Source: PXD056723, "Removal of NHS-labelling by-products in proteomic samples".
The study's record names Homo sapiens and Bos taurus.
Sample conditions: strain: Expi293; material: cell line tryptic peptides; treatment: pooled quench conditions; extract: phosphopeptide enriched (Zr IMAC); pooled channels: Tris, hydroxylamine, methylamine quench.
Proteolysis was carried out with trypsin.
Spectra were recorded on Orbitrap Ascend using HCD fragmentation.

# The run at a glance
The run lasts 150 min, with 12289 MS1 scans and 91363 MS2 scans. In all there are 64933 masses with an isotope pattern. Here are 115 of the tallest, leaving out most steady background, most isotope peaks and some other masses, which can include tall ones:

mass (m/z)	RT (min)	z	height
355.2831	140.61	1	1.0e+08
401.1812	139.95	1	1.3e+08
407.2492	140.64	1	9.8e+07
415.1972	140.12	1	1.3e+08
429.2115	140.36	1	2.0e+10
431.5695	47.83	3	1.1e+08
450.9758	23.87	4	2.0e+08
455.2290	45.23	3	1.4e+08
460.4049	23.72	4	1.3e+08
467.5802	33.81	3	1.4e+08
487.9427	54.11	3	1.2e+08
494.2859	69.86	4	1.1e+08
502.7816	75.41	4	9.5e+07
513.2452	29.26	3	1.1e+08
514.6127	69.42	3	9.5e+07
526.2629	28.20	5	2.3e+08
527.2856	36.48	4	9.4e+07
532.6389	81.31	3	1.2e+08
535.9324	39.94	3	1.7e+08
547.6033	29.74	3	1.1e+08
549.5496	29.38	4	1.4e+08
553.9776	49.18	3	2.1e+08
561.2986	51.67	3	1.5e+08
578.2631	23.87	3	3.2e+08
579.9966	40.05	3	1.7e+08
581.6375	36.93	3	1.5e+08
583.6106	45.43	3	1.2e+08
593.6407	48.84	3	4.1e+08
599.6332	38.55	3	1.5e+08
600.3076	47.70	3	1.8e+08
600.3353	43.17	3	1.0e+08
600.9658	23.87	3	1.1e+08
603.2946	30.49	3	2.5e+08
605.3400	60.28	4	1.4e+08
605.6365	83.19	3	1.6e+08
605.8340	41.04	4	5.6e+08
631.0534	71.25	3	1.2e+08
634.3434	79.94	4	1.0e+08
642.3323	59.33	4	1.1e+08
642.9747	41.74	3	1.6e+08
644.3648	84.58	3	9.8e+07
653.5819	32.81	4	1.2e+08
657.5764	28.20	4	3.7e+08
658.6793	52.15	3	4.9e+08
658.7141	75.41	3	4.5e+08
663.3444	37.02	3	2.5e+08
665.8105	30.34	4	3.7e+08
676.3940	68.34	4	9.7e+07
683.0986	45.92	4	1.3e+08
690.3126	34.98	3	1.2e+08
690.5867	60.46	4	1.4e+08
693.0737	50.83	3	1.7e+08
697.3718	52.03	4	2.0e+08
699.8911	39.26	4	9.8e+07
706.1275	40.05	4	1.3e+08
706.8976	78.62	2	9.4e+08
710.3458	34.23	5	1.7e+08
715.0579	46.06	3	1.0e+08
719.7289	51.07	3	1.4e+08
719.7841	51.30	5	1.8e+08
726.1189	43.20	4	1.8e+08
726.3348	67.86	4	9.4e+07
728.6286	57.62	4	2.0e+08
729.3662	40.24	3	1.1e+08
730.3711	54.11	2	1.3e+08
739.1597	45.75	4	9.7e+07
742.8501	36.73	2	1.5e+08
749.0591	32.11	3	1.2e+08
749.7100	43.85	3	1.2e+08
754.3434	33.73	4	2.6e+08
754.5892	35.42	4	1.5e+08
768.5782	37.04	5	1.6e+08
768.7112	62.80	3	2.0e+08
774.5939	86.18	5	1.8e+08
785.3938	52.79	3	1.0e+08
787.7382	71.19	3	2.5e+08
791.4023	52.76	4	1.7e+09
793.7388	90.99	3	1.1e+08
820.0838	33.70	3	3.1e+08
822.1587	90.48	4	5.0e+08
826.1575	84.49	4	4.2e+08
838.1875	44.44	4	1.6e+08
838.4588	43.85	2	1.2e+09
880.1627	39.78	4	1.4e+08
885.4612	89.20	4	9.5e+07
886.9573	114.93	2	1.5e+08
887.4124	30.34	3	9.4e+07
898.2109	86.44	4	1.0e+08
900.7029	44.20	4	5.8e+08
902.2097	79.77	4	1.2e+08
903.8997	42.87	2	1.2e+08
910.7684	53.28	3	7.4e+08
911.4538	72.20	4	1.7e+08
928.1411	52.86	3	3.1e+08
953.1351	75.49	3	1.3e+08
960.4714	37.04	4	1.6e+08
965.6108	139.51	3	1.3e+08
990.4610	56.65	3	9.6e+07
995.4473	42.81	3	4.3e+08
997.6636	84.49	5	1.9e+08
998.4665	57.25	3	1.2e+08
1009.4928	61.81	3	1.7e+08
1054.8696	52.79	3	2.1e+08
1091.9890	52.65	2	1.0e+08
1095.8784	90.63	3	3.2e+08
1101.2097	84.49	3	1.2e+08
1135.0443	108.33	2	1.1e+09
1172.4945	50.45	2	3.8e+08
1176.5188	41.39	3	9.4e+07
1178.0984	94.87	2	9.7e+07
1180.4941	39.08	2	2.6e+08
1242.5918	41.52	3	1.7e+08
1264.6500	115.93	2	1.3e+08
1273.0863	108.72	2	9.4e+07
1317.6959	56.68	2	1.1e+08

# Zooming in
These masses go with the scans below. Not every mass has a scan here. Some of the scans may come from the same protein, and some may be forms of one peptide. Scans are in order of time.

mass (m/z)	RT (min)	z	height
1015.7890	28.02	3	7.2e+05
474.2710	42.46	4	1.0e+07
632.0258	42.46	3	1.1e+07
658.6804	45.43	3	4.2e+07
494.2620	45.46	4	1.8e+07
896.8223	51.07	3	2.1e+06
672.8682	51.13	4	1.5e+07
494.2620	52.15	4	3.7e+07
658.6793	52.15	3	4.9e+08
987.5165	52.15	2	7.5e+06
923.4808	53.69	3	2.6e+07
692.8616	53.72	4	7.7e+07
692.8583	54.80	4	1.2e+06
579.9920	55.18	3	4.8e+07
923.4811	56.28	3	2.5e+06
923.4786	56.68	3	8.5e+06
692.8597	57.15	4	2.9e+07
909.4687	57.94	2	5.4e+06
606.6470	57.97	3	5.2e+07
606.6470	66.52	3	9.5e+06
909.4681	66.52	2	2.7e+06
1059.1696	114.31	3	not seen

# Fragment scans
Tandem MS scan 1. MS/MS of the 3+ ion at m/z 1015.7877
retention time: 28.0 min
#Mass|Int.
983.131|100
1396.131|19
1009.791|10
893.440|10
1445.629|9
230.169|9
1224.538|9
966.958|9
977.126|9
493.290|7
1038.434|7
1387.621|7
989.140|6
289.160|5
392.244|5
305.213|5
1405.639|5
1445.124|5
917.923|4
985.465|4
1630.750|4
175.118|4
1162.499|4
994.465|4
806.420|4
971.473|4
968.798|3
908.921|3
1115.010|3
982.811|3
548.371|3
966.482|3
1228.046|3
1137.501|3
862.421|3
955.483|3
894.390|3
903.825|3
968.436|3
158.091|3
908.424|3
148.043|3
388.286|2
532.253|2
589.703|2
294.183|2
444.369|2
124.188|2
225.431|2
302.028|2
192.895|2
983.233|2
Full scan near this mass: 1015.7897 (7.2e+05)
Call: [TMTpro]-STPESGDS[Phospho]DK[TMTpro]ESVGSSSTSNEGGR
Confidence: 95%
Alternative assignments: n/a
Protein: OTU domain-containing protein 7B (OTUD7B, Q6GQQ9)
Fragment annotation:
m/z 175.12: y_1
m/z 289.16: y_3
m/z 532.25: y_5
m/z 894.39: y_9
m/z 1038.43: y_11
m/z 1137.50: y_12
m/z 1224.54: y_13
m/z 893.44: y_15^2
m/z 392.24: b_1
m/z 493.29: b_2
m/z 806.42: b_5
m/z 158.09: y_1-NH3
m/z 985.47: y_17-H3PO4^2
m/z 1115.01: y_20-H3PO4^2
m/z 1228.05: y_22-H3PO4^2
m/z 1162.50: b_9-H3PO4
m/z 862.42: b_11-H3PO4^2
m/z 955.48: b_13-H3PO4^2
m/z 983.13: parent-H3PO4^3
m/z 1009.79: parent-H2O^3
m/z 305.21: cleaved tag

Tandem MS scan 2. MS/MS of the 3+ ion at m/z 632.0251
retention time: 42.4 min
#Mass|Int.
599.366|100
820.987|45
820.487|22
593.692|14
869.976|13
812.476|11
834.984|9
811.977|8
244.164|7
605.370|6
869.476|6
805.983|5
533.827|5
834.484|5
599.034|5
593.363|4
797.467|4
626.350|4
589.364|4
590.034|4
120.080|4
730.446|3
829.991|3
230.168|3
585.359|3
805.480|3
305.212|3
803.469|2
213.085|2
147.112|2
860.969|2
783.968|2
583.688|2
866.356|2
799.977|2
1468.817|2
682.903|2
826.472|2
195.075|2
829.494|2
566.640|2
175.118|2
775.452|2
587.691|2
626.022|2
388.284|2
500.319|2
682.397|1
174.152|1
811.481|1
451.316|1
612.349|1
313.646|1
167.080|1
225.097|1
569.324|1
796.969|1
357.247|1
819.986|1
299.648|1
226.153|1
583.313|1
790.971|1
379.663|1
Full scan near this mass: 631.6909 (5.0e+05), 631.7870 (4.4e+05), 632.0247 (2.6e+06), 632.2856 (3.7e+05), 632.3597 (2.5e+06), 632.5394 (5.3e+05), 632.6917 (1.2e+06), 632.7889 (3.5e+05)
Call: [TMTpro]-RLSS[Phospho]LRASTSK[TMTpro]
Confidence: 50%
Alternative assignments: [TMTpro]-RLS[Phospho]SLRASTSK[TMTpro] (40%)
Protein: Small ribosomal subunit protein eS6 (RPS6, P62753)
Fragment annotation for the first candidate:
m/z 451.32: y_1
m/z 797.47: y_5
m/z 533.83: y_7^2
m/z 730.45: b_4-H3PO4
m/z 500.32: b_6-H3PO4^2
m/z 599.37: parent-H3PO4^3
m/z 626.02: parent-H2O^3
m/z 626.35: parent-NH3^3
m/z 305.21: cleaved tag

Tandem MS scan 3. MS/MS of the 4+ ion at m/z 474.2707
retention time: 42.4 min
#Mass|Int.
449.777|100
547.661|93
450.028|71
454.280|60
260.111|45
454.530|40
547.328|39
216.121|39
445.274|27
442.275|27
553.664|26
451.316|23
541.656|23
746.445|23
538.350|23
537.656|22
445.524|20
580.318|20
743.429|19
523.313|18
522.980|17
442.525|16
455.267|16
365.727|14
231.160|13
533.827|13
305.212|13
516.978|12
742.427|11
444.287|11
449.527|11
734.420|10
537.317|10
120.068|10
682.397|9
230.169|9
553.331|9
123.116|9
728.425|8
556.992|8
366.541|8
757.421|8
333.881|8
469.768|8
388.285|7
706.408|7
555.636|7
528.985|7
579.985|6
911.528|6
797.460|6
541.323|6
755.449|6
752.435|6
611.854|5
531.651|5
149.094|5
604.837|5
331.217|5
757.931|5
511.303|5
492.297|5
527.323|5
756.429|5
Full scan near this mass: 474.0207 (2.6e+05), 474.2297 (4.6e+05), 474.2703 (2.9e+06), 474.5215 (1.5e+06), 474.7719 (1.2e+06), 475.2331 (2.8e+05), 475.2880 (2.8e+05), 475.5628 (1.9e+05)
Call: [TMTpro]-RLSS[Phospho]LRASTSK[TMTpro]
Confidence: 95%
Alternative assignments: n/a
Protein: Small ribosomal subunit protein eS6 (RPS6, P62753)
Fragment annotation:
m/z 451.32: y_1
m/z 538.35: y_2
m/z 797.46: y_5
m/z 533.83: y_7^2
m/z 231.16: b_1^2
m/z 331.22: b_3^2
m/z 366.54: b_6^3
m/z 611.85: y_9-H3PO4^2
m/z 365.73: b_4-H3PO4^2
m/z 449.78: parent-H3PO4^4
m/z 469.77: parent-H2O^4
m/z 305.21: cleaved tag
m/z 450.03: parent-H3PO4^4 13C

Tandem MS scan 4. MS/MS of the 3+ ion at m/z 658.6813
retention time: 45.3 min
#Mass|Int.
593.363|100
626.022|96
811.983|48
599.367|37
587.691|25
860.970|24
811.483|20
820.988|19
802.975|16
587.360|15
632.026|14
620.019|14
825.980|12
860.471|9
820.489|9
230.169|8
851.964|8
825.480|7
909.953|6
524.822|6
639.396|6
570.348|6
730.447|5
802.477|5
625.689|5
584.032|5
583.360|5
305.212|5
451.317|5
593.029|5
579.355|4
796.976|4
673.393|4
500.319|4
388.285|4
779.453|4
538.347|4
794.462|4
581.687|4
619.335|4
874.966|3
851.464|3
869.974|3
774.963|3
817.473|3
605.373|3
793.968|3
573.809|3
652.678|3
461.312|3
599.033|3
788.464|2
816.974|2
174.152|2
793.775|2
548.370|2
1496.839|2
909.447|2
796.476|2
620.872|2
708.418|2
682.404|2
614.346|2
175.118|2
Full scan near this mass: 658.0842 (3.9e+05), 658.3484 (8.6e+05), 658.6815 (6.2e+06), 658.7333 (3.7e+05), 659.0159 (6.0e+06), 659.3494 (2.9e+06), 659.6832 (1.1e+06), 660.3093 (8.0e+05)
Relative to scan 3, the neutral mass is about 79.97 Da heavier. Shared peaks include scan 3's y_1 and y_2. Moved by the same mass, divided by the ion's charge: scan 3's y_7^2 to 573.81.
Call: [TMTpro]-RLSS[Phospho]LRAS[Phospho]TSK[TMTpro]
Confidence: 70%
Alternative assignments: [TMTpro]-RLS[Phospho]SLRAS[Phospho]TSK[TMTpro] (25%)
Protein: Small ribosomal subunit protein eS6 (RPS6, P62753)
Fragment annotation for the first candidate:
m/z 451.32: y_1
m/z 538.35: y_2
m/z 639.40: y_3
m/z 573.81: y_7^2
m/z 461.31: b_1
m/z 708.42: y_4-H3PO4
m/z 779.45: y_5-H3PO4
m/z 524.82: y_7-H3PO4^2
m/z 730.45: b_4-H3PO4
m/z 500.32: b_6-H3PO4^2
m/z 619.34: b_8-H3PO4^2
m/z 626.02: parent-H3PO4^3
m/z 652.68: parent-H2O^3
m/z 305.21: cleaved tag

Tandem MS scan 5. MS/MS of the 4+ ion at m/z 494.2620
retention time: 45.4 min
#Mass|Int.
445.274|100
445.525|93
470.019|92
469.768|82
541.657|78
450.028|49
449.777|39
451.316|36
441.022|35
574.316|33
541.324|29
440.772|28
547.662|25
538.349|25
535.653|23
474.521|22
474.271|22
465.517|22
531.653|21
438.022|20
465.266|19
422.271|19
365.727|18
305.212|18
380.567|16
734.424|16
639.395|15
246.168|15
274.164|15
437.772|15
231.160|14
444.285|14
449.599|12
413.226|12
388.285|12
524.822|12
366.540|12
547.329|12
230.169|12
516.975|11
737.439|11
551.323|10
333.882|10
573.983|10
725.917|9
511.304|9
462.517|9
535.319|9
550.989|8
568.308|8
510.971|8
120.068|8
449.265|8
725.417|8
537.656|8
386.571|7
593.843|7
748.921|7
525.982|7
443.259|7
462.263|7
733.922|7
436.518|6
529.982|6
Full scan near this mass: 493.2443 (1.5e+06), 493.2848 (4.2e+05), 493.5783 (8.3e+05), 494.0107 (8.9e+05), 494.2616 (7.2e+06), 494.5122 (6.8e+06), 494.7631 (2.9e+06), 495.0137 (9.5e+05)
Against scan 3, this peptide measures about 79.97 Da heavier. Shared peaks include scan 3's b_1^2, b_6^3, y_1 and y_2.
Call: [TMTpro]-RLSS[Phospho]LRAS[Phospho]TSK[TMTpro]
Confidence: 80%
Alternative assignments: [TMTpro]-RLS[Phospho]SLRAS[Phospho]TSK[TMTpro] (15%)
Protein: Small ribosomal subunit protein eS6 (RPS6, P62753)
Fragment annotation for the first candidate:
m/z 451.32: y_1
m/z 538.35: y_2
m/z 639.40: y_3
m/z 231.16: b_1^2
m/z 366.54: b_6^3
m/z 524.82: y_7-H3PO4^2
m/z 365.73: b_4-H3PO4^2
m/z 422.27: b_5-H3PO4^2
m/z 469.77: parent-H3PO4^4
m/z 305.21: cleaved tag
m/z 470.02: parent-H3PO4^4 13C

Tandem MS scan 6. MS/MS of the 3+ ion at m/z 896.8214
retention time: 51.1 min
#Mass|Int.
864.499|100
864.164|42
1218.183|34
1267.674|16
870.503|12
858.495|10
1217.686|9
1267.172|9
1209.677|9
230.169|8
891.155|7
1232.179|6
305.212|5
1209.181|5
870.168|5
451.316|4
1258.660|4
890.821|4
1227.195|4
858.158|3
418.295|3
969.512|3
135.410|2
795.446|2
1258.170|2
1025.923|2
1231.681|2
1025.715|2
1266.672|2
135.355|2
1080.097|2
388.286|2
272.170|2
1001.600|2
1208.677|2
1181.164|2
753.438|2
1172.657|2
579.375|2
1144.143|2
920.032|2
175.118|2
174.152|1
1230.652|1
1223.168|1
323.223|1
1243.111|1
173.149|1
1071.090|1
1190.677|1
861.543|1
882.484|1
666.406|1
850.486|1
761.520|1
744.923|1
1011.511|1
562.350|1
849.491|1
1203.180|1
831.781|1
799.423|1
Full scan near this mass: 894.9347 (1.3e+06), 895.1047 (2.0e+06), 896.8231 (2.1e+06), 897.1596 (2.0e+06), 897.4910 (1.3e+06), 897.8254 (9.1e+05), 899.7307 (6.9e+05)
Call: [TMTpro]-LSSLRAS[Phospho]TSK[TMTpro]SESSQK[TMTpro]
Confidence: 80%
Alternative assignments: [TMTpro]-LS[Phospho]SLRASTSK[TMTpro]SESSQK[TMTpro] (5%); [TMTpro]-LSSLRAST[Phospho]SK[TMTpro]SESSQK[TMTpro] (5%)
Protein: Small ribosomal subunit protein eS6 (RPS6, P62753)
Fragment annotation for the first candidate:
m/z 451.32: y_1
m/z 579.38: y_2
m/z 666.41: y_3
m/z 753.44: y_4
m/z 882.48: y_5
m/z 969.51: y_6
m/z 744.92: y_8^2
m/z 795.45: y_9^2
m/z 418.30: b_1
m/z 861.54: b_5
m/z 562.35: y_2-NH3
m/z 1001.60: b_7-H3PO4
m/z 864.16: parent-H3PO4^3
m/z 890.82: parent-H2O^3
m/z 891.16: parent-NH3^3
m/z 305.21: cleaved tag
m/z 864.50: parent-H3PO4^3 13C

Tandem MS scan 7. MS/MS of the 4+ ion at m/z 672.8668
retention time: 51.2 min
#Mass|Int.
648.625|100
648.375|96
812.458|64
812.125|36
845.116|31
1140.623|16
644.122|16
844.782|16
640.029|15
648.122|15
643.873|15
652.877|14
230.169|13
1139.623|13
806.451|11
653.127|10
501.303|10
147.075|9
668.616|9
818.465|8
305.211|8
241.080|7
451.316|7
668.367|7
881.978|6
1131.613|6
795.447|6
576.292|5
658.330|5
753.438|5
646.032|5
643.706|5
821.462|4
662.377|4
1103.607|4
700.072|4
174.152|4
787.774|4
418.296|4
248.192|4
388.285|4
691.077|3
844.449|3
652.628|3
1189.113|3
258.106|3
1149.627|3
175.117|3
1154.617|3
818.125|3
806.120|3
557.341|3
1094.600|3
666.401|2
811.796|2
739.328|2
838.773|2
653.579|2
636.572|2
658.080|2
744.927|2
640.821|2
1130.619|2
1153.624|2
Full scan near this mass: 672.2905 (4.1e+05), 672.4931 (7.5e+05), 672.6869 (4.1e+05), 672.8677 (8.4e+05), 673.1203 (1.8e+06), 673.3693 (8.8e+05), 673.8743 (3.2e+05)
Call: [TMTpro]-LS[Phospho]SLRASTSK[TMTpro]SESSQK[TMTpro]
Confidence: 35%
Alternative assignments: [TMTpro]-LSSLRAS[Phospho]TSK[TMTpro]SESSQK[TMTpro] (30%); [TMTpro]-LSS[Phospho]LRASTSK[TMTpro]SESSQK[TMTpro] (20%)
Protein: Small ribosomal subunit protein eS6 (RPS6, P62753)
Fragment annotation for the first candidate:
m/z 451.32: y_1
m/z 666.40: y_3
m/z 753.44: y_4
m/z 744.93: y_8^2
m/z 795.45: y_9^2
m/z 418.30: b_1
m/z 501.30: b_7-H3PO4^2
m/z 648.38: parent-H3PO4^4
m/z 668.37: parent-H2O^4
m/z 668.62: parent-NH3^4
m/z 305.21: cleaved tag
m/z 648.63: parent-H3PO4^4 13C

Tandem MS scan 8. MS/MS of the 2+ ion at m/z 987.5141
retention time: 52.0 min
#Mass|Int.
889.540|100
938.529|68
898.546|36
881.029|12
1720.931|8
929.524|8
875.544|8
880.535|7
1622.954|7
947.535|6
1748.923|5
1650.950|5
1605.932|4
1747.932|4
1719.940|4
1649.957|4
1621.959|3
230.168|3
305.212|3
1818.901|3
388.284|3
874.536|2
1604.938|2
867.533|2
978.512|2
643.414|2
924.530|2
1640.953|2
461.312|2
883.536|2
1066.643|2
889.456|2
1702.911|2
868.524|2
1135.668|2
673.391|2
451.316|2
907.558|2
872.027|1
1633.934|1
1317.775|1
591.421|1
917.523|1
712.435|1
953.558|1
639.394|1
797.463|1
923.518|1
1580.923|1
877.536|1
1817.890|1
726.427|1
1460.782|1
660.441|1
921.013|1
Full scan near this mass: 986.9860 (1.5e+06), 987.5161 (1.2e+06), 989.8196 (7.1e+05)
Call: [TMTpro]-RLS[Phospho]S[Phospho]LRASTSK[TMTpro]
Confidence: 99%
Alternative assignments: n/a
Protein: Small ribosomal subunit protein eS6 (RPS6, P62753)
Fragment annotation:
m/z 451.32: y_1
m/z 639.39: y_3
m/z 726.43: y_4
m/z 797.46: y_5
m/z 953.56: y_6
m/z 1066.64: y_7
m/z 461.31: b_1
m/z 1135.67: y_8-H3PO4
m/z 643.41: b_3-H3PO4
m/z 938.53: parent-H3PO4^2
m/z 978.51: parent-H2O^2
m/z 305.21: cleaved tag

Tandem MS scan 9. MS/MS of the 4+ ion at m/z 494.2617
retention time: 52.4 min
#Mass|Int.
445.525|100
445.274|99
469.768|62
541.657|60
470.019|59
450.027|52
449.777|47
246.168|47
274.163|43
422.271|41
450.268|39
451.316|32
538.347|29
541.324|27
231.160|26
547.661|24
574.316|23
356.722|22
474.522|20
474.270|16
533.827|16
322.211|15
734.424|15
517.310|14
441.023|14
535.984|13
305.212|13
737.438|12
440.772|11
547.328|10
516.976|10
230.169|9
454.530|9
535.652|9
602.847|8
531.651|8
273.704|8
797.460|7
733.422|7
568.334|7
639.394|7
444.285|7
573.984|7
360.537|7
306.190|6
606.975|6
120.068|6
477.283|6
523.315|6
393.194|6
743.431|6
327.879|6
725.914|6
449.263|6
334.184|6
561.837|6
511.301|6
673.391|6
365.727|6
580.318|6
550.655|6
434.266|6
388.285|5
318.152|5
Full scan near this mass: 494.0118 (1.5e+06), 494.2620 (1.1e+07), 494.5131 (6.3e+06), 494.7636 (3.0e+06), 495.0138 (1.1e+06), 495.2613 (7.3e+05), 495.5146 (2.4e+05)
Relative to scan 3, the neutral mass is about 79.96 Da heavier. Recurring here: scan 3's b_1^2, y_1 and y_2.
Call: [TMTpro]-RLS[Phospho]SLRAS[Phospho]TSK[TMTpro]
Confidence: 55%
Alternative assignments: [TMTpro]-RLS[Phospho]S[Phospho]LRASTSK[TMTpro] (40%)
Protein: Small ribosomal subunit protein eS6 (RPS6, P62753)
Fragment annotation for the first candidate:
m/z 451.32: y_1
m/z 538.35: y_2
m/z 639.39: y_3
m/z 231.16: b_1^2
m/z 568.33: y_8-H3PO4^2
m/z 322.21: b_3-H3PO4^2
m/z 365.73: b_4-H3PO4^2
m/z 422.27: b_5-H3PO4^2
m/z 469.77: parent-H3PO4^4
m/z 305.21: cleaved tag
m/z 470.02: parent-H3PO4^4 13C

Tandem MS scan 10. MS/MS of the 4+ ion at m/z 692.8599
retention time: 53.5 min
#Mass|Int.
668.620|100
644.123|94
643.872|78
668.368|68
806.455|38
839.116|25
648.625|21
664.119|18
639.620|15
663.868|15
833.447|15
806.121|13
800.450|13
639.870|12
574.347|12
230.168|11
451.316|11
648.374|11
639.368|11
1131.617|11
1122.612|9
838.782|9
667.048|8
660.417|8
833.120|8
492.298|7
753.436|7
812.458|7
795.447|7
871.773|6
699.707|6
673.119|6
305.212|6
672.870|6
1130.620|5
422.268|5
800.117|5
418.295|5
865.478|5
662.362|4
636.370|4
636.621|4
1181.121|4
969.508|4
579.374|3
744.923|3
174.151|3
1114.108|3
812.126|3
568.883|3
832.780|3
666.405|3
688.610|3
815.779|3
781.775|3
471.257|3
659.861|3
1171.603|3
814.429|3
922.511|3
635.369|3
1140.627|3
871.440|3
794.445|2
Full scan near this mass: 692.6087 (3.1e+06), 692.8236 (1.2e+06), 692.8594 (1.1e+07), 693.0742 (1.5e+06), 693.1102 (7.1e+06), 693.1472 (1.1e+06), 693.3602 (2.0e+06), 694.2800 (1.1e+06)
Call: [TMTpro]-LSS[Phospho]LRAS[Phospho]TSK[TMTpro]SESSQK[TMTpro]
Confidence: 45%
Alternative assignments: [TMTpro]-LS[Phospho]SLRAS[Phospho]TSK[TMTpro]SESSQK[TMTpro] (45%)
Protein: Small ribosomal subunit protein eS6 (RPS6, P62753)
Fragment annotation for the first candidate:
m/z 451.32: y_1
m/z 579.37: y_2
m/z 666.41: y_3
m/z 753.44: y_4
m/z 969.51: y_6
m/z 744.92: y_8^2
m/z 795.45: y_9^2
m/z 699.71: y_13^3
m/z 418.30: b_1
m/z 471.26: b_5^2
m/z 865.48: y_11-H3PO4^2
m/z 574.35: b_3-H3PO4
m/z 422.27: b_5-H3PO4^2
m/z 668.37: parent-H3PO4^4
m/z 688.61: parent-NH3^4
m/z 305.21: cleaved tag
m/z 668.62: parent-H3PO4^4 13C

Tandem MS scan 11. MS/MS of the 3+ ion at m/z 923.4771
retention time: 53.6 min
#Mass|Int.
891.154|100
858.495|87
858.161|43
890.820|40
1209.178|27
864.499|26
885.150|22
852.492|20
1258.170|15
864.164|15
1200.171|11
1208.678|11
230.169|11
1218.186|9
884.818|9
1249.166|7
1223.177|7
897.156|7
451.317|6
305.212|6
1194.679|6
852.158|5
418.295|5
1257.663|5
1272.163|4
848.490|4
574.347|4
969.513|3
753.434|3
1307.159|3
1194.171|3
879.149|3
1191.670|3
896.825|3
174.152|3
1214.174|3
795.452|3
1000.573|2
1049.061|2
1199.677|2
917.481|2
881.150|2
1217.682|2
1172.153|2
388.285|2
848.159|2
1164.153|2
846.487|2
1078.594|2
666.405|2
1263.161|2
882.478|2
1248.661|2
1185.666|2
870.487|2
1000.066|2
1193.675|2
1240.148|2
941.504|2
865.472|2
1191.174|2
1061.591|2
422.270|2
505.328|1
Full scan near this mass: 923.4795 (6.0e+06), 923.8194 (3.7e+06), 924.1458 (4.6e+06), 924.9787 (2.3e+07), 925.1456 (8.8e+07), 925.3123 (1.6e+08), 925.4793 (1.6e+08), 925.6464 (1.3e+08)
Call: [TMTpro]-LSS[Phospho]LRAS[Phospho]TSK[TMTpro]SESSQK[TMTpro]
Confidence: 60%
Alternative assignments: [TMTpro]-LSS[Phospho]LRASTS[Phospho]K[TMTpro]SESSQK[TMTpro] (15%); [TMTpro]-LSS[Phospho]LRAST[Phospho]SK[TMTpro]SESSQK[TMTpro] (10%)
Protein: Small ribosomal subunit protein eS6 (RPS6, P62753)
Fragment annotation for the first candidate:
m/z 451.32: y_1
m/z 666.41: y_3
m/z 753.43: y_4
m/z 882.48: y_5
m/z 969.51: y_6
m/z 795.45: y_9^2
m/z 1049.06: y_13^2
m/z 418.30: b_1
m/z 505.33: b_2
m/z 941.50: b_5
m/z 865.47: y_11-H3PO4^2
m/z 1000.07: y_13-H3PO4^2
m/z 574.35: b_3-H3PO4
m/z 422.27: b_5-H3PO4^2
m/z 890.82: parent-H3PO4^3
m/z 917.48: parent-H2O^3
m/z 305.21: cleaved tag
m/z 891.15: parent-H3PO4^3 13C
m/z 1000.57: y_13-H3PO4^2 13C

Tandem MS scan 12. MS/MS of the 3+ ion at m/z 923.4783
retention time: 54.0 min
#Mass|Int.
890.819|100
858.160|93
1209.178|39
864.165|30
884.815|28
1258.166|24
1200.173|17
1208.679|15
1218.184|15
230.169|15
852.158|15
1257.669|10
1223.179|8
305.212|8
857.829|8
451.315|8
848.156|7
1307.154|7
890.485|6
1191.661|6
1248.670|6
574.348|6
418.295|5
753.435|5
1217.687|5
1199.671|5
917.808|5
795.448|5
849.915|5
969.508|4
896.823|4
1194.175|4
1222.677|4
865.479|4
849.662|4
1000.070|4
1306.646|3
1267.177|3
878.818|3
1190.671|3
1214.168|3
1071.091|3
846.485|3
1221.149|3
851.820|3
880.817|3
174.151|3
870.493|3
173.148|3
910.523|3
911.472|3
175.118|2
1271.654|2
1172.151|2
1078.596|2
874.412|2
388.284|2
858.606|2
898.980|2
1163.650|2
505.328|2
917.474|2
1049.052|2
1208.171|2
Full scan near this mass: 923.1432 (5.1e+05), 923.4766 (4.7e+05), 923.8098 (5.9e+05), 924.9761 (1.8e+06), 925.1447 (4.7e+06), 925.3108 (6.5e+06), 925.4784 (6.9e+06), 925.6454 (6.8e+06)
Call: [TMTpro]-LSS[Phospho]LRAS[Phospho]TSK[TMTpro]SESSQK[TMTpro]
Confidence: 75%
Alternative assignments: [TMTpro]-LSS[Phospho]LRASTS[Phospho]K[TMTpro]SESSQK[TMTpro] (10%); [TMTpro]-LSS[Phospho]LRAST[Phospho]SK[TMTpro]SESSQK[TMTpro] (5%)
Protein: Small ribosomal subunit protein eS6 (RPS6, P62753)
Fragment annotation for the first candidate:
m/z 451.32: y_1
m/z 753.44: y_4
m/z 969.51: y_6
m/z 795.45: y_9^2
m/z 1049.05: y_13^2
m/z 418.30: b_1
m/z 505.33: b_2
m/z 865.48: y_11-H3PO4^2
m/z 1000.07: y_13-H3PO4^2
m/z 574.35: b_3-H3PO4
m/z 890.82: parent-H3PO4^3
m/z 917.47: parent-H2O^3
m/z 917.81: parent-NH3^3
m/z 305.21: cleaved tag

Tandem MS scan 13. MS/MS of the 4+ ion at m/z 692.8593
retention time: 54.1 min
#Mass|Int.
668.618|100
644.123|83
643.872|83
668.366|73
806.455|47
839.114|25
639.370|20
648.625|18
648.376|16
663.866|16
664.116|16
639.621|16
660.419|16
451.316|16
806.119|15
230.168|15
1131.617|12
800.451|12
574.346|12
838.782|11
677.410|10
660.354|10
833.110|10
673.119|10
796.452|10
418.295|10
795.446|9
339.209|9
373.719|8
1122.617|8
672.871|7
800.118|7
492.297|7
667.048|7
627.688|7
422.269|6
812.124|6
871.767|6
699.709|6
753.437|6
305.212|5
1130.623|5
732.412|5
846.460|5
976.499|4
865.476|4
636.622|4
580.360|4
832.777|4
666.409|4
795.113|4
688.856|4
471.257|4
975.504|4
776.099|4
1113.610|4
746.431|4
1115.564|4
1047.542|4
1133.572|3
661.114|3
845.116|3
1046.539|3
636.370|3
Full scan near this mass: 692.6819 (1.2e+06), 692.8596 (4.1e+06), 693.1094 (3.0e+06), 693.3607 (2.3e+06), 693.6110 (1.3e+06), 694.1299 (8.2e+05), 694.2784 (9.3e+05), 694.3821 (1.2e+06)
Call: [TMTpro]-LSS[Phospho]LRAS[Phospho]TSK[TMTpro]SESSQK[TMTpro]
Confidence: 40%
Alternative assignments: [TMTpro]-LS[Phospho]SLRAS[Phospho]TSK[TMTpro]SESSQK[TMTpro] (25%); [TMTpro]-LSS[Phospho]LRASTS[Phospho]K[TMTpro]SESSQK[TMTpro] (10%); [TMTpro]-LSS[Phospho]LRASTSK[TMTpro]S[Phospho]ESSQK[TMTpro] (10%)
Protein: Small ribosomal subunit protein eS6 (RPS6, P62753), if the peptide is right
Fragment annotation for the first candidate:
m/z 451.32: y_1
m/z 666.41: y_3
m/z 753.44: y_4
m/z 795.45: y_9^2
m/z 699.71: y_13^3
m/z 418.30: b_1
m/z 471.26: b_5^2
m/z 865.48: y_11-H3PO4^2
m/z 574.35: b_3-H3PO4
m/z 422.27: b_5-H3PO4^2
m/z 1046.54: b_14-H3PO4^2
m/z 668.37: parent-H3PO4^4
m/z 305.21: cleaved tag
m/z 668.62: parent-H3PO4^4 13C

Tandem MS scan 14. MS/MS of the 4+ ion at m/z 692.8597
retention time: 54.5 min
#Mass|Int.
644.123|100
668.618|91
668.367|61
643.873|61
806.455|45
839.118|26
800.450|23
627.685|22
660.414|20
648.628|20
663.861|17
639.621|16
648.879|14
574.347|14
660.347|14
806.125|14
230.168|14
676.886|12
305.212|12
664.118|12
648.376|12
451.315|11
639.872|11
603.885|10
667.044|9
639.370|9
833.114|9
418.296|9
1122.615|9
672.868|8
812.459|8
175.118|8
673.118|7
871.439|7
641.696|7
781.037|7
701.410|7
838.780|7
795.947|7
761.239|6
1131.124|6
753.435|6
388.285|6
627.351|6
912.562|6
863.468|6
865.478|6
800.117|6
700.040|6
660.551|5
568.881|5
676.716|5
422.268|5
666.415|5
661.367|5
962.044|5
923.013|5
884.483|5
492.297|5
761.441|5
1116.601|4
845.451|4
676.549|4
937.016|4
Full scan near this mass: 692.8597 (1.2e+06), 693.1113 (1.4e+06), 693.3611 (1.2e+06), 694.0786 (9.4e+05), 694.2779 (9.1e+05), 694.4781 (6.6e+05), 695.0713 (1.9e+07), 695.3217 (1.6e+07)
Call: [TMTpro]-LSS[Phospho]LRASTS[Phospho]K[TMTpro]SESSQK[TMTpro]
Confidence: 25%
Alternative assignments: [TMTpro]-LS[Phospho]SLRASTS[Phospho]K[TMTpro]SESSQK[TMTpro] (15%); [TMTpro]-LSS[Phospho]LRAS[Phospho]TSK[TMTpro]SESSQK[TMTpro] (15%); [TMTpro]-LS[Phospho]SLRAS[Phospho]TSK[TMTpro]SESSQK[TMTpro] (10%)
Protein: Small ribosomal subunit protein eS6 (RPS6, P62753), if the peptide is right
Fragment annotation for the first candidate:
m/z 451.32: y_1
m/z 666.42: y_3
m/z 753.44: y_4
m/z 701.41: y_7^2
m/z 418.30: b_1
m/z 865.48: y_11-H3PO4^2
m/z 574.35: b_3-H3PO4
m/z 422.27: b_5-H3PO4^2
m/z 668.37: parent-H3PO4^4
m/z 305.21: cleaved tag
m/z 668.62: parent-H3PO4^4 13C

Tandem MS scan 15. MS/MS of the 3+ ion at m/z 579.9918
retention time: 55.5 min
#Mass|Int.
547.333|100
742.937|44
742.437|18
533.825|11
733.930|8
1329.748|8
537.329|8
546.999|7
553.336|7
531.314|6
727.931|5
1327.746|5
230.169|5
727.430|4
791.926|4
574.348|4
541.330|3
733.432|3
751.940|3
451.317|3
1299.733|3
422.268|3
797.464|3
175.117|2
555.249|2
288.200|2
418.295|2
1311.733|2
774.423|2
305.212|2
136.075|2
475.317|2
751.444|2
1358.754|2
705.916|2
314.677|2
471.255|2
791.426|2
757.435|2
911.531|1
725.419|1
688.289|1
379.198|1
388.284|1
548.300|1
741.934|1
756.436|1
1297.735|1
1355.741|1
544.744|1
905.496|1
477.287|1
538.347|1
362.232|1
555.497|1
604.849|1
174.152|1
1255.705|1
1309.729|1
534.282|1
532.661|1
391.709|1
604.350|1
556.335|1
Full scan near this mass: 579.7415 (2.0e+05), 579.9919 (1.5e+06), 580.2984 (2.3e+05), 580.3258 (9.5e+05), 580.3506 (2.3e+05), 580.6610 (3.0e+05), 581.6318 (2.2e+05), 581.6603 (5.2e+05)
Against scan 3, this peptide measures about 156.10 Da lighter. The peaks in common include scan 3's y_1, y_2, y_5 and y_7^2.
Call: [TMTpro]-LS[Phospho]SLRASTSK[TMTpro]
Confidence: 55%
Alternative assignments: [TMTpro]-LSS[Phospho]LRASTSK[TMTpro] (45%)
Protein: Small ribosomal subunit protein eS6 (RPS6, P62753)
Fragment annotation for the first candidate:
m/z 451.32: y_1
m/z 538.35: y_2
m/z 797.46: y_5
m/z 477.29: y_6^2
m/z 533.83: y_7^2
m/z 418.30: b_1
m/z 471.26: b_5^2
m/z 574.35: b_3-H3PO4
m/z 422.27: b_5-H3PO4^2
m/z 547.33: parent-H3PO4^3
m/z 305.21: cleaved tag

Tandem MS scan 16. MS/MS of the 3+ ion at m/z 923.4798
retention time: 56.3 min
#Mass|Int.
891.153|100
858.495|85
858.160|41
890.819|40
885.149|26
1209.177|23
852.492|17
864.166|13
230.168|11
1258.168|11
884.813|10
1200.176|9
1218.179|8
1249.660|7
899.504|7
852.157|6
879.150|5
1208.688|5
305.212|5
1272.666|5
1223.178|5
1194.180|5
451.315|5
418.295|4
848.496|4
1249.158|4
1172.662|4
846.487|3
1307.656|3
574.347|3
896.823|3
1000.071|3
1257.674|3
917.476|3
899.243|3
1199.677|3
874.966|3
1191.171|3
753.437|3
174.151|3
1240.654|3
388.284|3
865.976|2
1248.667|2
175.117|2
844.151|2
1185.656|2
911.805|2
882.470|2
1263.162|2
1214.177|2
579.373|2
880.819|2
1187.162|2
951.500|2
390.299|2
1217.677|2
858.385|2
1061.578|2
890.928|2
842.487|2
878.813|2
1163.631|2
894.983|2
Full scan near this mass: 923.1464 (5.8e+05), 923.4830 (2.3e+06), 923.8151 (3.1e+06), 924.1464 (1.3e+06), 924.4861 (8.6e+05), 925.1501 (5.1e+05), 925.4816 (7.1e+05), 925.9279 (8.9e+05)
Call: [TMTpro]-LSS[Phospho]LRASTSK[TMTpro]S[Phospho]ESSQK[TMTpro]
Confidence: 30%
Alternative assignments: [TMTpro]-LS[Phospho]SLRASTSK[TMTpro]S[Phospho]ESSQK[TMTpro] (15%); [TMTpro]-LSS[Phospho]LRASTS[Phospho]K[TMTpro]SESSQK[TMTpro] (10%); [TMTpro]-LSS[Phospho]LRAS[Phospho]TSK[TMTpro]SESSQK[TMTpro] (5%)
Protein: Small ribosomal subunit protein eS6 (RPS6, P62753), if the peptide is right
Fragment annotation for the first candidate:
m/z 451.32: y_1
m/z 579.37: y_2
m/z 753.44: y_4
m/z 882.47: y_5
m/z 418.30: b_1
m/z 951.50: y_6-H3PO4
m/z 1000.07: y_13-H3PO4^2
m/z 574.35: b_3-H3PO4
m/z 894.98: b_11-H3PO4^2
m/z 390.30: a_1
m/z 890.82: parent-H3PO4^3
m/z 917.48: parent-H2O^3
m/z 305.21: cleaved tag
m/z 891.15: parent-H3PO4^3 13C

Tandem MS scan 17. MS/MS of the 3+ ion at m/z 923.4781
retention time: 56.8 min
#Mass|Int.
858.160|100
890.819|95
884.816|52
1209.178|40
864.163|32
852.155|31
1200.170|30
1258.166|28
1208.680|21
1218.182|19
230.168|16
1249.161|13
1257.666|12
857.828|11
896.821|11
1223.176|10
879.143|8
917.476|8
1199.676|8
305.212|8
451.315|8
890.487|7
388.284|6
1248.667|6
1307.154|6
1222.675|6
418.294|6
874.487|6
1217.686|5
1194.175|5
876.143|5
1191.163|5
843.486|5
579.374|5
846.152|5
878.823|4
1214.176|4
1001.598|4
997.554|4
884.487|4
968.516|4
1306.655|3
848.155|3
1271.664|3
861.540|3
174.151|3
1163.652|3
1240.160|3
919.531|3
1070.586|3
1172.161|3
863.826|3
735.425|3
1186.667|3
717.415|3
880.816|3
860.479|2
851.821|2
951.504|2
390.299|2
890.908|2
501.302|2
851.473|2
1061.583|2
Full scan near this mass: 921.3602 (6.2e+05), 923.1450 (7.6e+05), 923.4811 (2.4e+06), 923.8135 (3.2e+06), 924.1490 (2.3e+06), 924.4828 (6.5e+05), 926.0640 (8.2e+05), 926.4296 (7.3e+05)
Call: [TMTpro]-LSSLRAS[Phospho]TSK[TMTpro]SESS[Phospho]QK[TMTpro]
Confidence: 40%
Alternative assignments: [TMTpro]-LSSLRAS[Phospho]TSK[TMTpro]SES[Phospho]SQK[TMTpro] (25%)
Protein: Small ribosomal subunit protein eS6 (RPS6, P62753), if the peptide is right
Fragment annotation for the first candidate:
m/z 451.32: y_1
m/z 579.37: y_2
m/z 418.29: b_1
m/z 861.54: b_5
m/z 860.48: b_10^2
m/z 968.52: b_12^2
m/z 735.43: y_4-H3PO4
m/z 951.50: y_6-H3PO4
m/z 1001.60: b_7-H3PO4
m/z 501.30: b_7-H3PO4^2
m/z 851.47: b_10-H2O^2
m/z 919.53: b_12-H3PO4^2
m/z 390.30: a_1
m/z 890.82: parent-H3PO4^3
m/z 917.48: parent-H2O^3
m/z 305.21: cleaved tag

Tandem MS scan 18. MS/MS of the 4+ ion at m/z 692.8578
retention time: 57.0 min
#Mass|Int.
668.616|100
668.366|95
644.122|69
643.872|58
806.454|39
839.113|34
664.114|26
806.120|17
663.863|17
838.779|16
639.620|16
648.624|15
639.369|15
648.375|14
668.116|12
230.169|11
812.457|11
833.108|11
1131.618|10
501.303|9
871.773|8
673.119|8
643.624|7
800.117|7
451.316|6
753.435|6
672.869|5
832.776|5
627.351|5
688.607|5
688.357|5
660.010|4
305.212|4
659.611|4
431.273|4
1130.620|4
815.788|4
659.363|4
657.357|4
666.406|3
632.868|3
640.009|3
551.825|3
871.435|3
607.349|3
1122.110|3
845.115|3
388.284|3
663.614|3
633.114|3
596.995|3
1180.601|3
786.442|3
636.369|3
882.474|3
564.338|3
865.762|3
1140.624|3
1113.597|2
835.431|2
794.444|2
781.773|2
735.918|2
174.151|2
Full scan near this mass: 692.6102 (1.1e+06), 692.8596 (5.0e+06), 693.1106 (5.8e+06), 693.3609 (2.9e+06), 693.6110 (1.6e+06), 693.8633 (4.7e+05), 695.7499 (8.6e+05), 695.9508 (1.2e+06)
Call: [TMTpro]-LSSLRAS[Phospho]TSK[TMTpro]S[Phospho]ESSQK[TMTpro]
Confidence: 40%
Alternative assignments: [TMTpro]-LSSLRAS[Phospho]TS[Phospho]K[TMTpro]SESSQK[TMTpro] (35%)
Protein: Small ribosomal subunit protein eS6 (RPS6, P62753), if the peptide is right
Fragment annotation for the first candidate:
m/z 451.32: y_1
m/z 666.41: y_3
m/z 753.44: y_4
m/z 882.47: y_5
m/z 835.43: y_9^2
m/z 431.27: b_5^2
m/z 735.92: y_8-H3PO4^2
m/z 786.44: y_9-H3PO4^2
m/z 501.30: b_7-H3PO4^2
m/z 551.83: b_8-H3PO4^2
m/z 668.37: parent-H3PO4^4
m/z 688.36: parent-H2O^4
m/z 688.61: parent-NH3^4
m/z 305.21: cleaved tag
m/z 668.62: parent-H3PO4^4 13C

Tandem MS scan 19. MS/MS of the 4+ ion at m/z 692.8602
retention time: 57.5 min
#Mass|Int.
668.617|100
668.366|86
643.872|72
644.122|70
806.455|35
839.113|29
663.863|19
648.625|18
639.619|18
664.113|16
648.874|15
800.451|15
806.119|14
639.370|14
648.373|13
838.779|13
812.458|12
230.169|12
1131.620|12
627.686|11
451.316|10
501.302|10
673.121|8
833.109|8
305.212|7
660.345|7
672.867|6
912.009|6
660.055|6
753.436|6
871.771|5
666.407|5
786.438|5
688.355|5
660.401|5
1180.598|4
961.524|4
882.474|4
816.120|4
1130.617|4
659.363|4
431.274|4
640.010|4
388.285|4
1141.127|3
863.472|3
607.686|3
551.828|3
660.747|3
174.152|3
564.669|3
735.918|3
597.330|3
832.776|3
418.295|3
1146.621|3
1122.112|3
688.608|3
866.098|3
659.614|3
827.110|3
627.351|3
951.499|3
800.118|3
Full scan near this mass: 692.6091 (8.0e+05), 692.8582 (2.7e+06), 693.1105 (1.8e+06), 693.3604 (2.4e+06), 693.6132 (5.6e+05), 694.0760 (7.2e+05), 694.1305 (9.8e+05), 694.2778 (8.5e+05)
Call: [TMTpro]-LSSLRAS[Phospho]TSK[TMTpro]S[Phospho]ESSQK[TMTpro]
Confidence: 50%
Alternative assignments: [TMTpro]-LSSLRAS[Phospho]TS[Phospho]K[TMTpro]SESSQK[TMTpro] (25%); [TMTpro]-LS[Phospho]SLRASTSK[TMTpro]S[Phospho]ESSQK[TMTpro] (10%)
Protein: Small ribosomal subunit protein eS6 (RPS6, P62753)
Fragment annotation for the first candidate:
m/z 451.32: y_1
m/z 666.41: y_3
m/z 753.44: y_4
m/z 882.47: y_5
m/z 418.30: b_1
m/z 431.27: b_5^2
m/z 951.50: y_6-H3PO4
m/z 735.92: y_8-H3PO4^2
m/z 786.44: y_9-H3PO4^2
m/z 501.30: b_7-H3PO4^2
m/z 551.83: b_8-H3PO4^2
m/z 668.37: parent-H3PO4^4
m/z 688.36: parent-H2O^4
m/z 688.61: parent-NH3^4
m/z 305.21: cleaved tag
m/z 668.62: parent-H3PO4^4 13C

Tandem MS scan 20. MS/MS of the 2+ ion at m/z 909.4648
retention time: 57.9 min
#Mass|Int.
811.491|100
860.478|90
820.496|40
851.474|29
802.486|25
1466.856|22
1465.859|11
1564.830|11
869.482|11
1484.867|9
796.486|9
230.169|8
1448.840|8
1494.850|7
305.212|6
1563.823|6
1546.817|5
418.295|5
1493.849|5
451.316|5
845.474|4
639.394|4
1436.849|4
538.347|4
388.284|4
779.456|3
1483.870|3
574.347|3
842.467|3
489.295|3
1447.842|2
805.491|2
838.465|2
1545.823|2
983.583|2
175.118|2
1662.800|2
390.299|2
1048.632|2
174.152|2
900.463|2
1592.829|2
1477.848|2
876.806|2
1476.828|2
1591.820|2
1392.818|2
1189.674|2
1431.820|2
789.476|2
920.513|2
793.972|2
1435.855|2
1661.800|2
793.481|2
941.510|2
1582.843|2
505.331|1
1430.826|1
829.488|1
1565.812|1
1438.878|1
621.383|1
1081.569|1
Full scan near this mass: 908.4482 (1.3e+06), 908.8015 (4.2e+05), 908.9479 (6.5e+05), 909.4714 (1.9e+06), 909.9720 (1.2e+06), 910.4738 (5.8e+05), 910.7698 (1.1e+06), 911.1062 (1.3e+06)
Call: [TMTpro]-LSS[Phospho]LRAS[Phospho]TSK[TMTpro]
Confidence: 90%
Alternative assignments: [TMTpro]-LS[Phospho]SLRAS[Phospho]TSK[TMTpro] (5%)
Protein: Small ribosomal subunit protein eS6 (RPS6, P62753)
Fragment annotation for the first candidate:
m/z 451.32: y_1
m/z 538.35: y_2
m/z 639.39: y_3
m/z 418.30: b_1
m/z 505.33: b_2
m/z 941.51: b_5
m/z 621.38: y_3-H2O
m/z 779.46: y_5-H3PO4
m/z 1048.63: y_7-H3PO4
m/z 574.35: b_3-H3PO4
m/z 1081.57: b_7-H3PO4
m/z 390.30: a_1
m/z 860.48: parent-H3PO4^2
m/z 900.46: parent-H2O^2
m/z 305.21: cleaved tag

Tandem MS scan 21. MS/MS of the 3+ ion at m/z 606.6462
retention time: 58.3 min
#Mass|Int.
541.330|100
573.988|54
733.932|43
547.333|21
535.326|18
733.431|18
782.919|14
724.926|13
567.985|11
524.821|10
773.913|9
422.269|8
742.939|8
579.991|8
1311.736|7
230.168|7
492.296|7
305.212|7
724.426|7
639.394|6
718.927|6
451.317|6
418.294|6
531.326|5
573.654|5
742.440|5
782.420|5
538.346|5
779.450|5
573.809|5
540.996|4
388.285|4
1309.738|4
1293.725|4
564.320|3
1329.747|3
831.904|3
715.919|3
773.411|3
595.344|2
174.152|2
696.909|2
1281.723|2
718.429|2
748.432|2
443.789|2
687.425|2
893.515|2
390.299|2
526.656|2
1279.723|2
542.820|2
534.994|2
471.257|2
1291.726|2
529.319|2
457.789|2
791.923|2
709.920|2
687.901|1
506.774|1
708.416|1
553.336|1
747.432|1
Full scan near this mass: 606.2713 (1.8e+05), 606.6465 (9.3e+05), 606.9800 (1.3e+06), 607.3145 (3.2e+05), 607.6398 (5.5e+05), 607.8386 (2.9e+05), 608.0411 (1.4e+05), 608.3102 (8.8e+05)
Same neutral mass as scan 20, at another charge and at about the same time. The peaks in common include scan 20's b_1, y_1, y_2 and y_3.
Call: [TMTpro]-LSS[Phospho]LRAS[Phospho]TSK[TMTpro]
Confidence: 75%
Alternative assignments: [TMTpro]-LS[Phospho]SLRAS[Phospho]TSK[TMTpro] (25%)
Protein: Small ribosomal subunit protein eS6 (RPS6, P62753)
Fragment annotation for the first candidate:
m/z 451.32: y_1
m/z 538.35: y_2
m/z 639.39: y_3
m/z 573.81: y_7^2
m/z 418.29: b_1
m/z 471.26: b_5^2
m/z 506.77: b_6^2
m/z 708.42: y_4-H3PO4
m/z 779.45: y_5-H3PO4
m/z 524.82: y_7-H3PO4^2
m/z 687.43: b_4-H3PO4
m/z 422.27: b_5-H3PO4^2
m/z 457.79: b_6-H3PO4^2
m/z 390.30: a_1
m/z 573.99: parent-H3PO4^3
m/z 305.21: cleaved tag

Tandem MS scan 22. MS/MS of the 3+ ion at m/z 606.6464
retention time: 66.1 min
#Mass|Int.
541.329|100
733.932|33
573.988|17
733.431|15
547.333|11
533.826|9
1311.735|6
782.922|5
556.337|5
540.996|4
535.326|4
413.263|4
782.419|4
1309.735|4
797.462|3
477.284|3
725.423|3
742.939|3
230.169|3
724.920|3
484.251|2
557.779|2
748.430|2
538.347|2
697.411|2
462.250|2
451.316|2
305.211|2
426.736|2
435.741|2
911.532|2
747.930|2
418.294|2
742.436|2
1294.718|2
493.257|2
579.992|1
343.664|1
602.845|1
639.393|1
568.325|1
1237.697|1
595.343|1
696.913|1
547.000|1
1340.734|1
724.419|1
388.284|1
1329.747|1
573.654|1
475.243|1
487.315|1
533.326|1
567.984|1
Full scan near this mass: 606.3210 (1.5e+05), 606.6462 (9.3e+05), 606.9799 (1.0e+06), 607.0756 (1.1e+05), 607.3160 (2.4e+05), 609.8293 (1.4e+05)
Same neutral mass as scan 20, in a different charge state, but 8 min later. A modification may sit on another residue here, which would move the fragments between the two sites. Recurring here: scan 20's b_1, y_1, y_2 and y_3.
Call: [TMTpro]-LS[Phospho]S[Phospho]LRASTSK[TMTpro]
Confidence: 90%
Alternative assignments: n/a
Protein: Small ribosomal subunit protein eS6 (RPS6, P62753)
Fragment annotation:
m/z 451.32: y_1
m/z 538.35: y_2
m/z 639.39: y_3
m/z 797.46: y_5
m/z 477.28: y_6^2
m/z 533.83: y_7^2
m/z 418.29: b_1
m/z 487.32: b_2-H3PO4
m/z 462.25: b_5-H3PO4^2
m/z 573.99: parent-H3PO4^3
m/z 305.21: cleaved tag

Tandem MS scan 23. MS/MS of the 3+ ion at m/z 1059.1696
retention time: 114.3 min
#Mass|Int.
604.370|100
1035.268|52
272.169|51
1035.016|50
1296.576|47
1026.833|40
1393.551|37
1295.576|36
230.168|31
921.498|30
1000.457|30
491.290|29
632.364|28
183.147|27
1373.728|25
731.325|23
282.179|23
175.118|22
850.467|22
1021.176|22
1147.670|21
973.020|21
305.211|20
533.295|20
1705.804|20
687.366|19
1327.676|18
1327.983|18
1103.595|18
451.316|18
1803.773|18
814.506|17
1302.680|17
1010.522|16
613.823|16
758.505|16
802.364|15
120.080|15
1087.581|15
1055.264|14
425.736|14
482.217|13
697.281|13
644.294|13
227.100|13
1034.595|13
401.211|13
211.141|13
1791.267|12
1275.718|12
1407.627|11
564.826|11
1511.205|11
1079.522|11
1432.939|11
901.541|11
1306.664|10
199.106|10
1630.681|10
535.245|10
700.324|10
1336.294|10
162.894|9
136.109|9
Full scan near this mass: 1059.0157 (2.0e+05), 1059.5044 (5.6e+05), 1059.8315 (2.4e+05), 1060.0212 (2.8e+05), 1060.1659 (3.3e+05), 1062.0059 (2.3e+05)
Call: [TMTpro]-WIPLSSDAQAPLAQPES[Phospho]PTASAGDEPR
Confidence: 98%
Alternative assignments: n/a
Protein: OTU domain-containing protein 7B (OTUD7B, Q6GQQ9)
Fragment annotation:
m/z 175.12: y_1
m/z 272.17: y_2
m/z 401.21: y_3
m/z 644.29: y_6
m/z 731.33: y_7
m/z 802.36: y_8
m/z 1000.46: y_10
m/z 1393.55: y_13
m/z 697.28: y_13^2
m/z 491.29: b_1
m/z 604.37: b_2
m/z 814.51: b_4
m/z 901.54: b_5
m/z 1103.60: b_7
m/z 1302.68: b_9
m/z 1373.73: b_10
m/z 535.25: y_11-H3PO4^2
m/z 1295.58: y_13-H3PO4
m/z 282.18: int APL
m/z 305.21: cleaved tag
m/z 1296.58: y_13-H3PO4 13C

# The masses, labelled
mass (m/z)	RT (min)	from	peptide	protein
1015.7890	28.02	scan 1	[TMTpro]-STPESGDS[Phospho]DK[TMTpro]ESVGSSSTSNEGGR	OTUD7B
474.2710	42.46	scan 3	[TMTpro]-RLSS[Phospho]LRASTSK[TMTpro]	RPS6
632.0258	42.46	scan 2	[TMTpro]-RLSS[Phospho]LRASTSK[TMTpro] (site uncertain)	RPS6
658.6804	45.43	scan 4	[TMTpro]-RLSS[Phospho]LRAS[Phospho]TSK[TMTpro] (site uncertain)	RPS6
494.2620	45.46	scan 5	[TMTpro]-RLSS[Phospho]LRAS[Phospho]TSK[TMTpro] (site uncertain)	RPS6
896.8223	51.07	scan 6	[TMTpro]-LSSLRAS[Phospho]TSK[TMTpro]SESSQK[TMTpro] (site uncertain)	RPS6
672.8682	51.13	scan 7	[TMTpro]-LS[Phospho]SLRASTSK[TMTpro]SESSQK[TMTpro] (site uncertain)	RPS6
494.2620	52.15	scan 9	[TMTpro]-RLS[Phospho]SLRAS[Phospho]TSK[TMTpro] (site uncertain)	RPS6
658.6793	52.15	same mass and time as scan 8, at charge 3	[TMTpro]-RLS[Phospho]S[Phospho]LRASTSK[TMTpro]	RPS6
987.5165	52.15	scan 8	[TMTpro]-RLS[Phospho]S[Phospho]LRASTSK[TMTpro]	RPS6
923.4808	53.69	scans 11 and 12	[TMTpro]-LSS[Phospho]LRAS[Phospho]TSK[TMTpro]SESSQK[TMTpro] (site uncertain)	RPS6
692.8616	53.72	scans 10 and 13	[TMTpro]-LSS[Phospho]LRAS[Phospho]TSK[TMTpro]SESSQK[TMTpro] (site uncertain)	RPS6
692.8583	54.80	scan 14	[TMTpro]-LSS[Phospho]LRASTS[Phospho]K[TMTpro]SESSQK[TMTpro] (only a guess)	RPS6, if the peptide is right
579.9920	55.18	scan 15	[TMTpro]-LS[Phospho]SLRASTSK[TMTpro] (site uncertain)	RPS6
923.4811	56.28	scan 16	[TMTpro]-LSS[Phospho]LRASTSK[TMTpro]S[Phospho]ESSQK[TMTpro] (only a guess)	RPS6, if the peptide is right
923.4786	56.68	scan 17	[TMTpro]-LSSLRAS[Phospho]TSK[TMTpro]SESS[Phospho]QK[TMTpro] (only a guess)	RPS6, if the peptide is right
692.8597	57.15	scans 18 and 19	[TMTpro]-LSSLRAS[Phospho]TSK[TMTpro]S[Phospho]ESSQK[TMTpro] (site uncertain)	RPS6
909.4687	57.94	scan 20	[TMTpro]-LSS[Phospho]LRAS[Phospho]TSK[TMTpro] (site uncertain)	RPS6
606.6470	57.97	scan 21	[TMTpro]-LSS[Phospho]LRAS[Phospho]TSK[TMTpro] (site uncertain)	RPS6
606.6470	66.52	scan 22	[TMTpro]-LS[Phospho]S[Phospho]LRASTSK[TMTpro]	RPS6
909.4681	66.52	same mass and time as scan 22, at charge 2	[TMTpro]-LS[Phospho]S[Phospho]LRASTSK[TMTpro]	RPS6
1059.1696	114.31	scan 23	[TMTpro]-WIPLSSDAQAPLAQPES[Phospho]PTASAGDEPR	OTUD7B

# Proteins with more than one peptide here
- Scans 1 and 23: 2 peptides of OTU domain-containing protein 7B (OTUD7B, Q6GQQ9). These scans cover residues 433-483 of its 843 residues.
- Scans 2, 3, 4, 5, 6, 7, 8, 9, 10, 11, 12, 15, 19, 20, 21 and 22: 3 peptides of Small ribosomal subunit protein eS6 (RPS6, P62753). These scans cover residues 233-249 of its 249 residues. Scans 13, 14, 16, 17 and 18 may belong here too.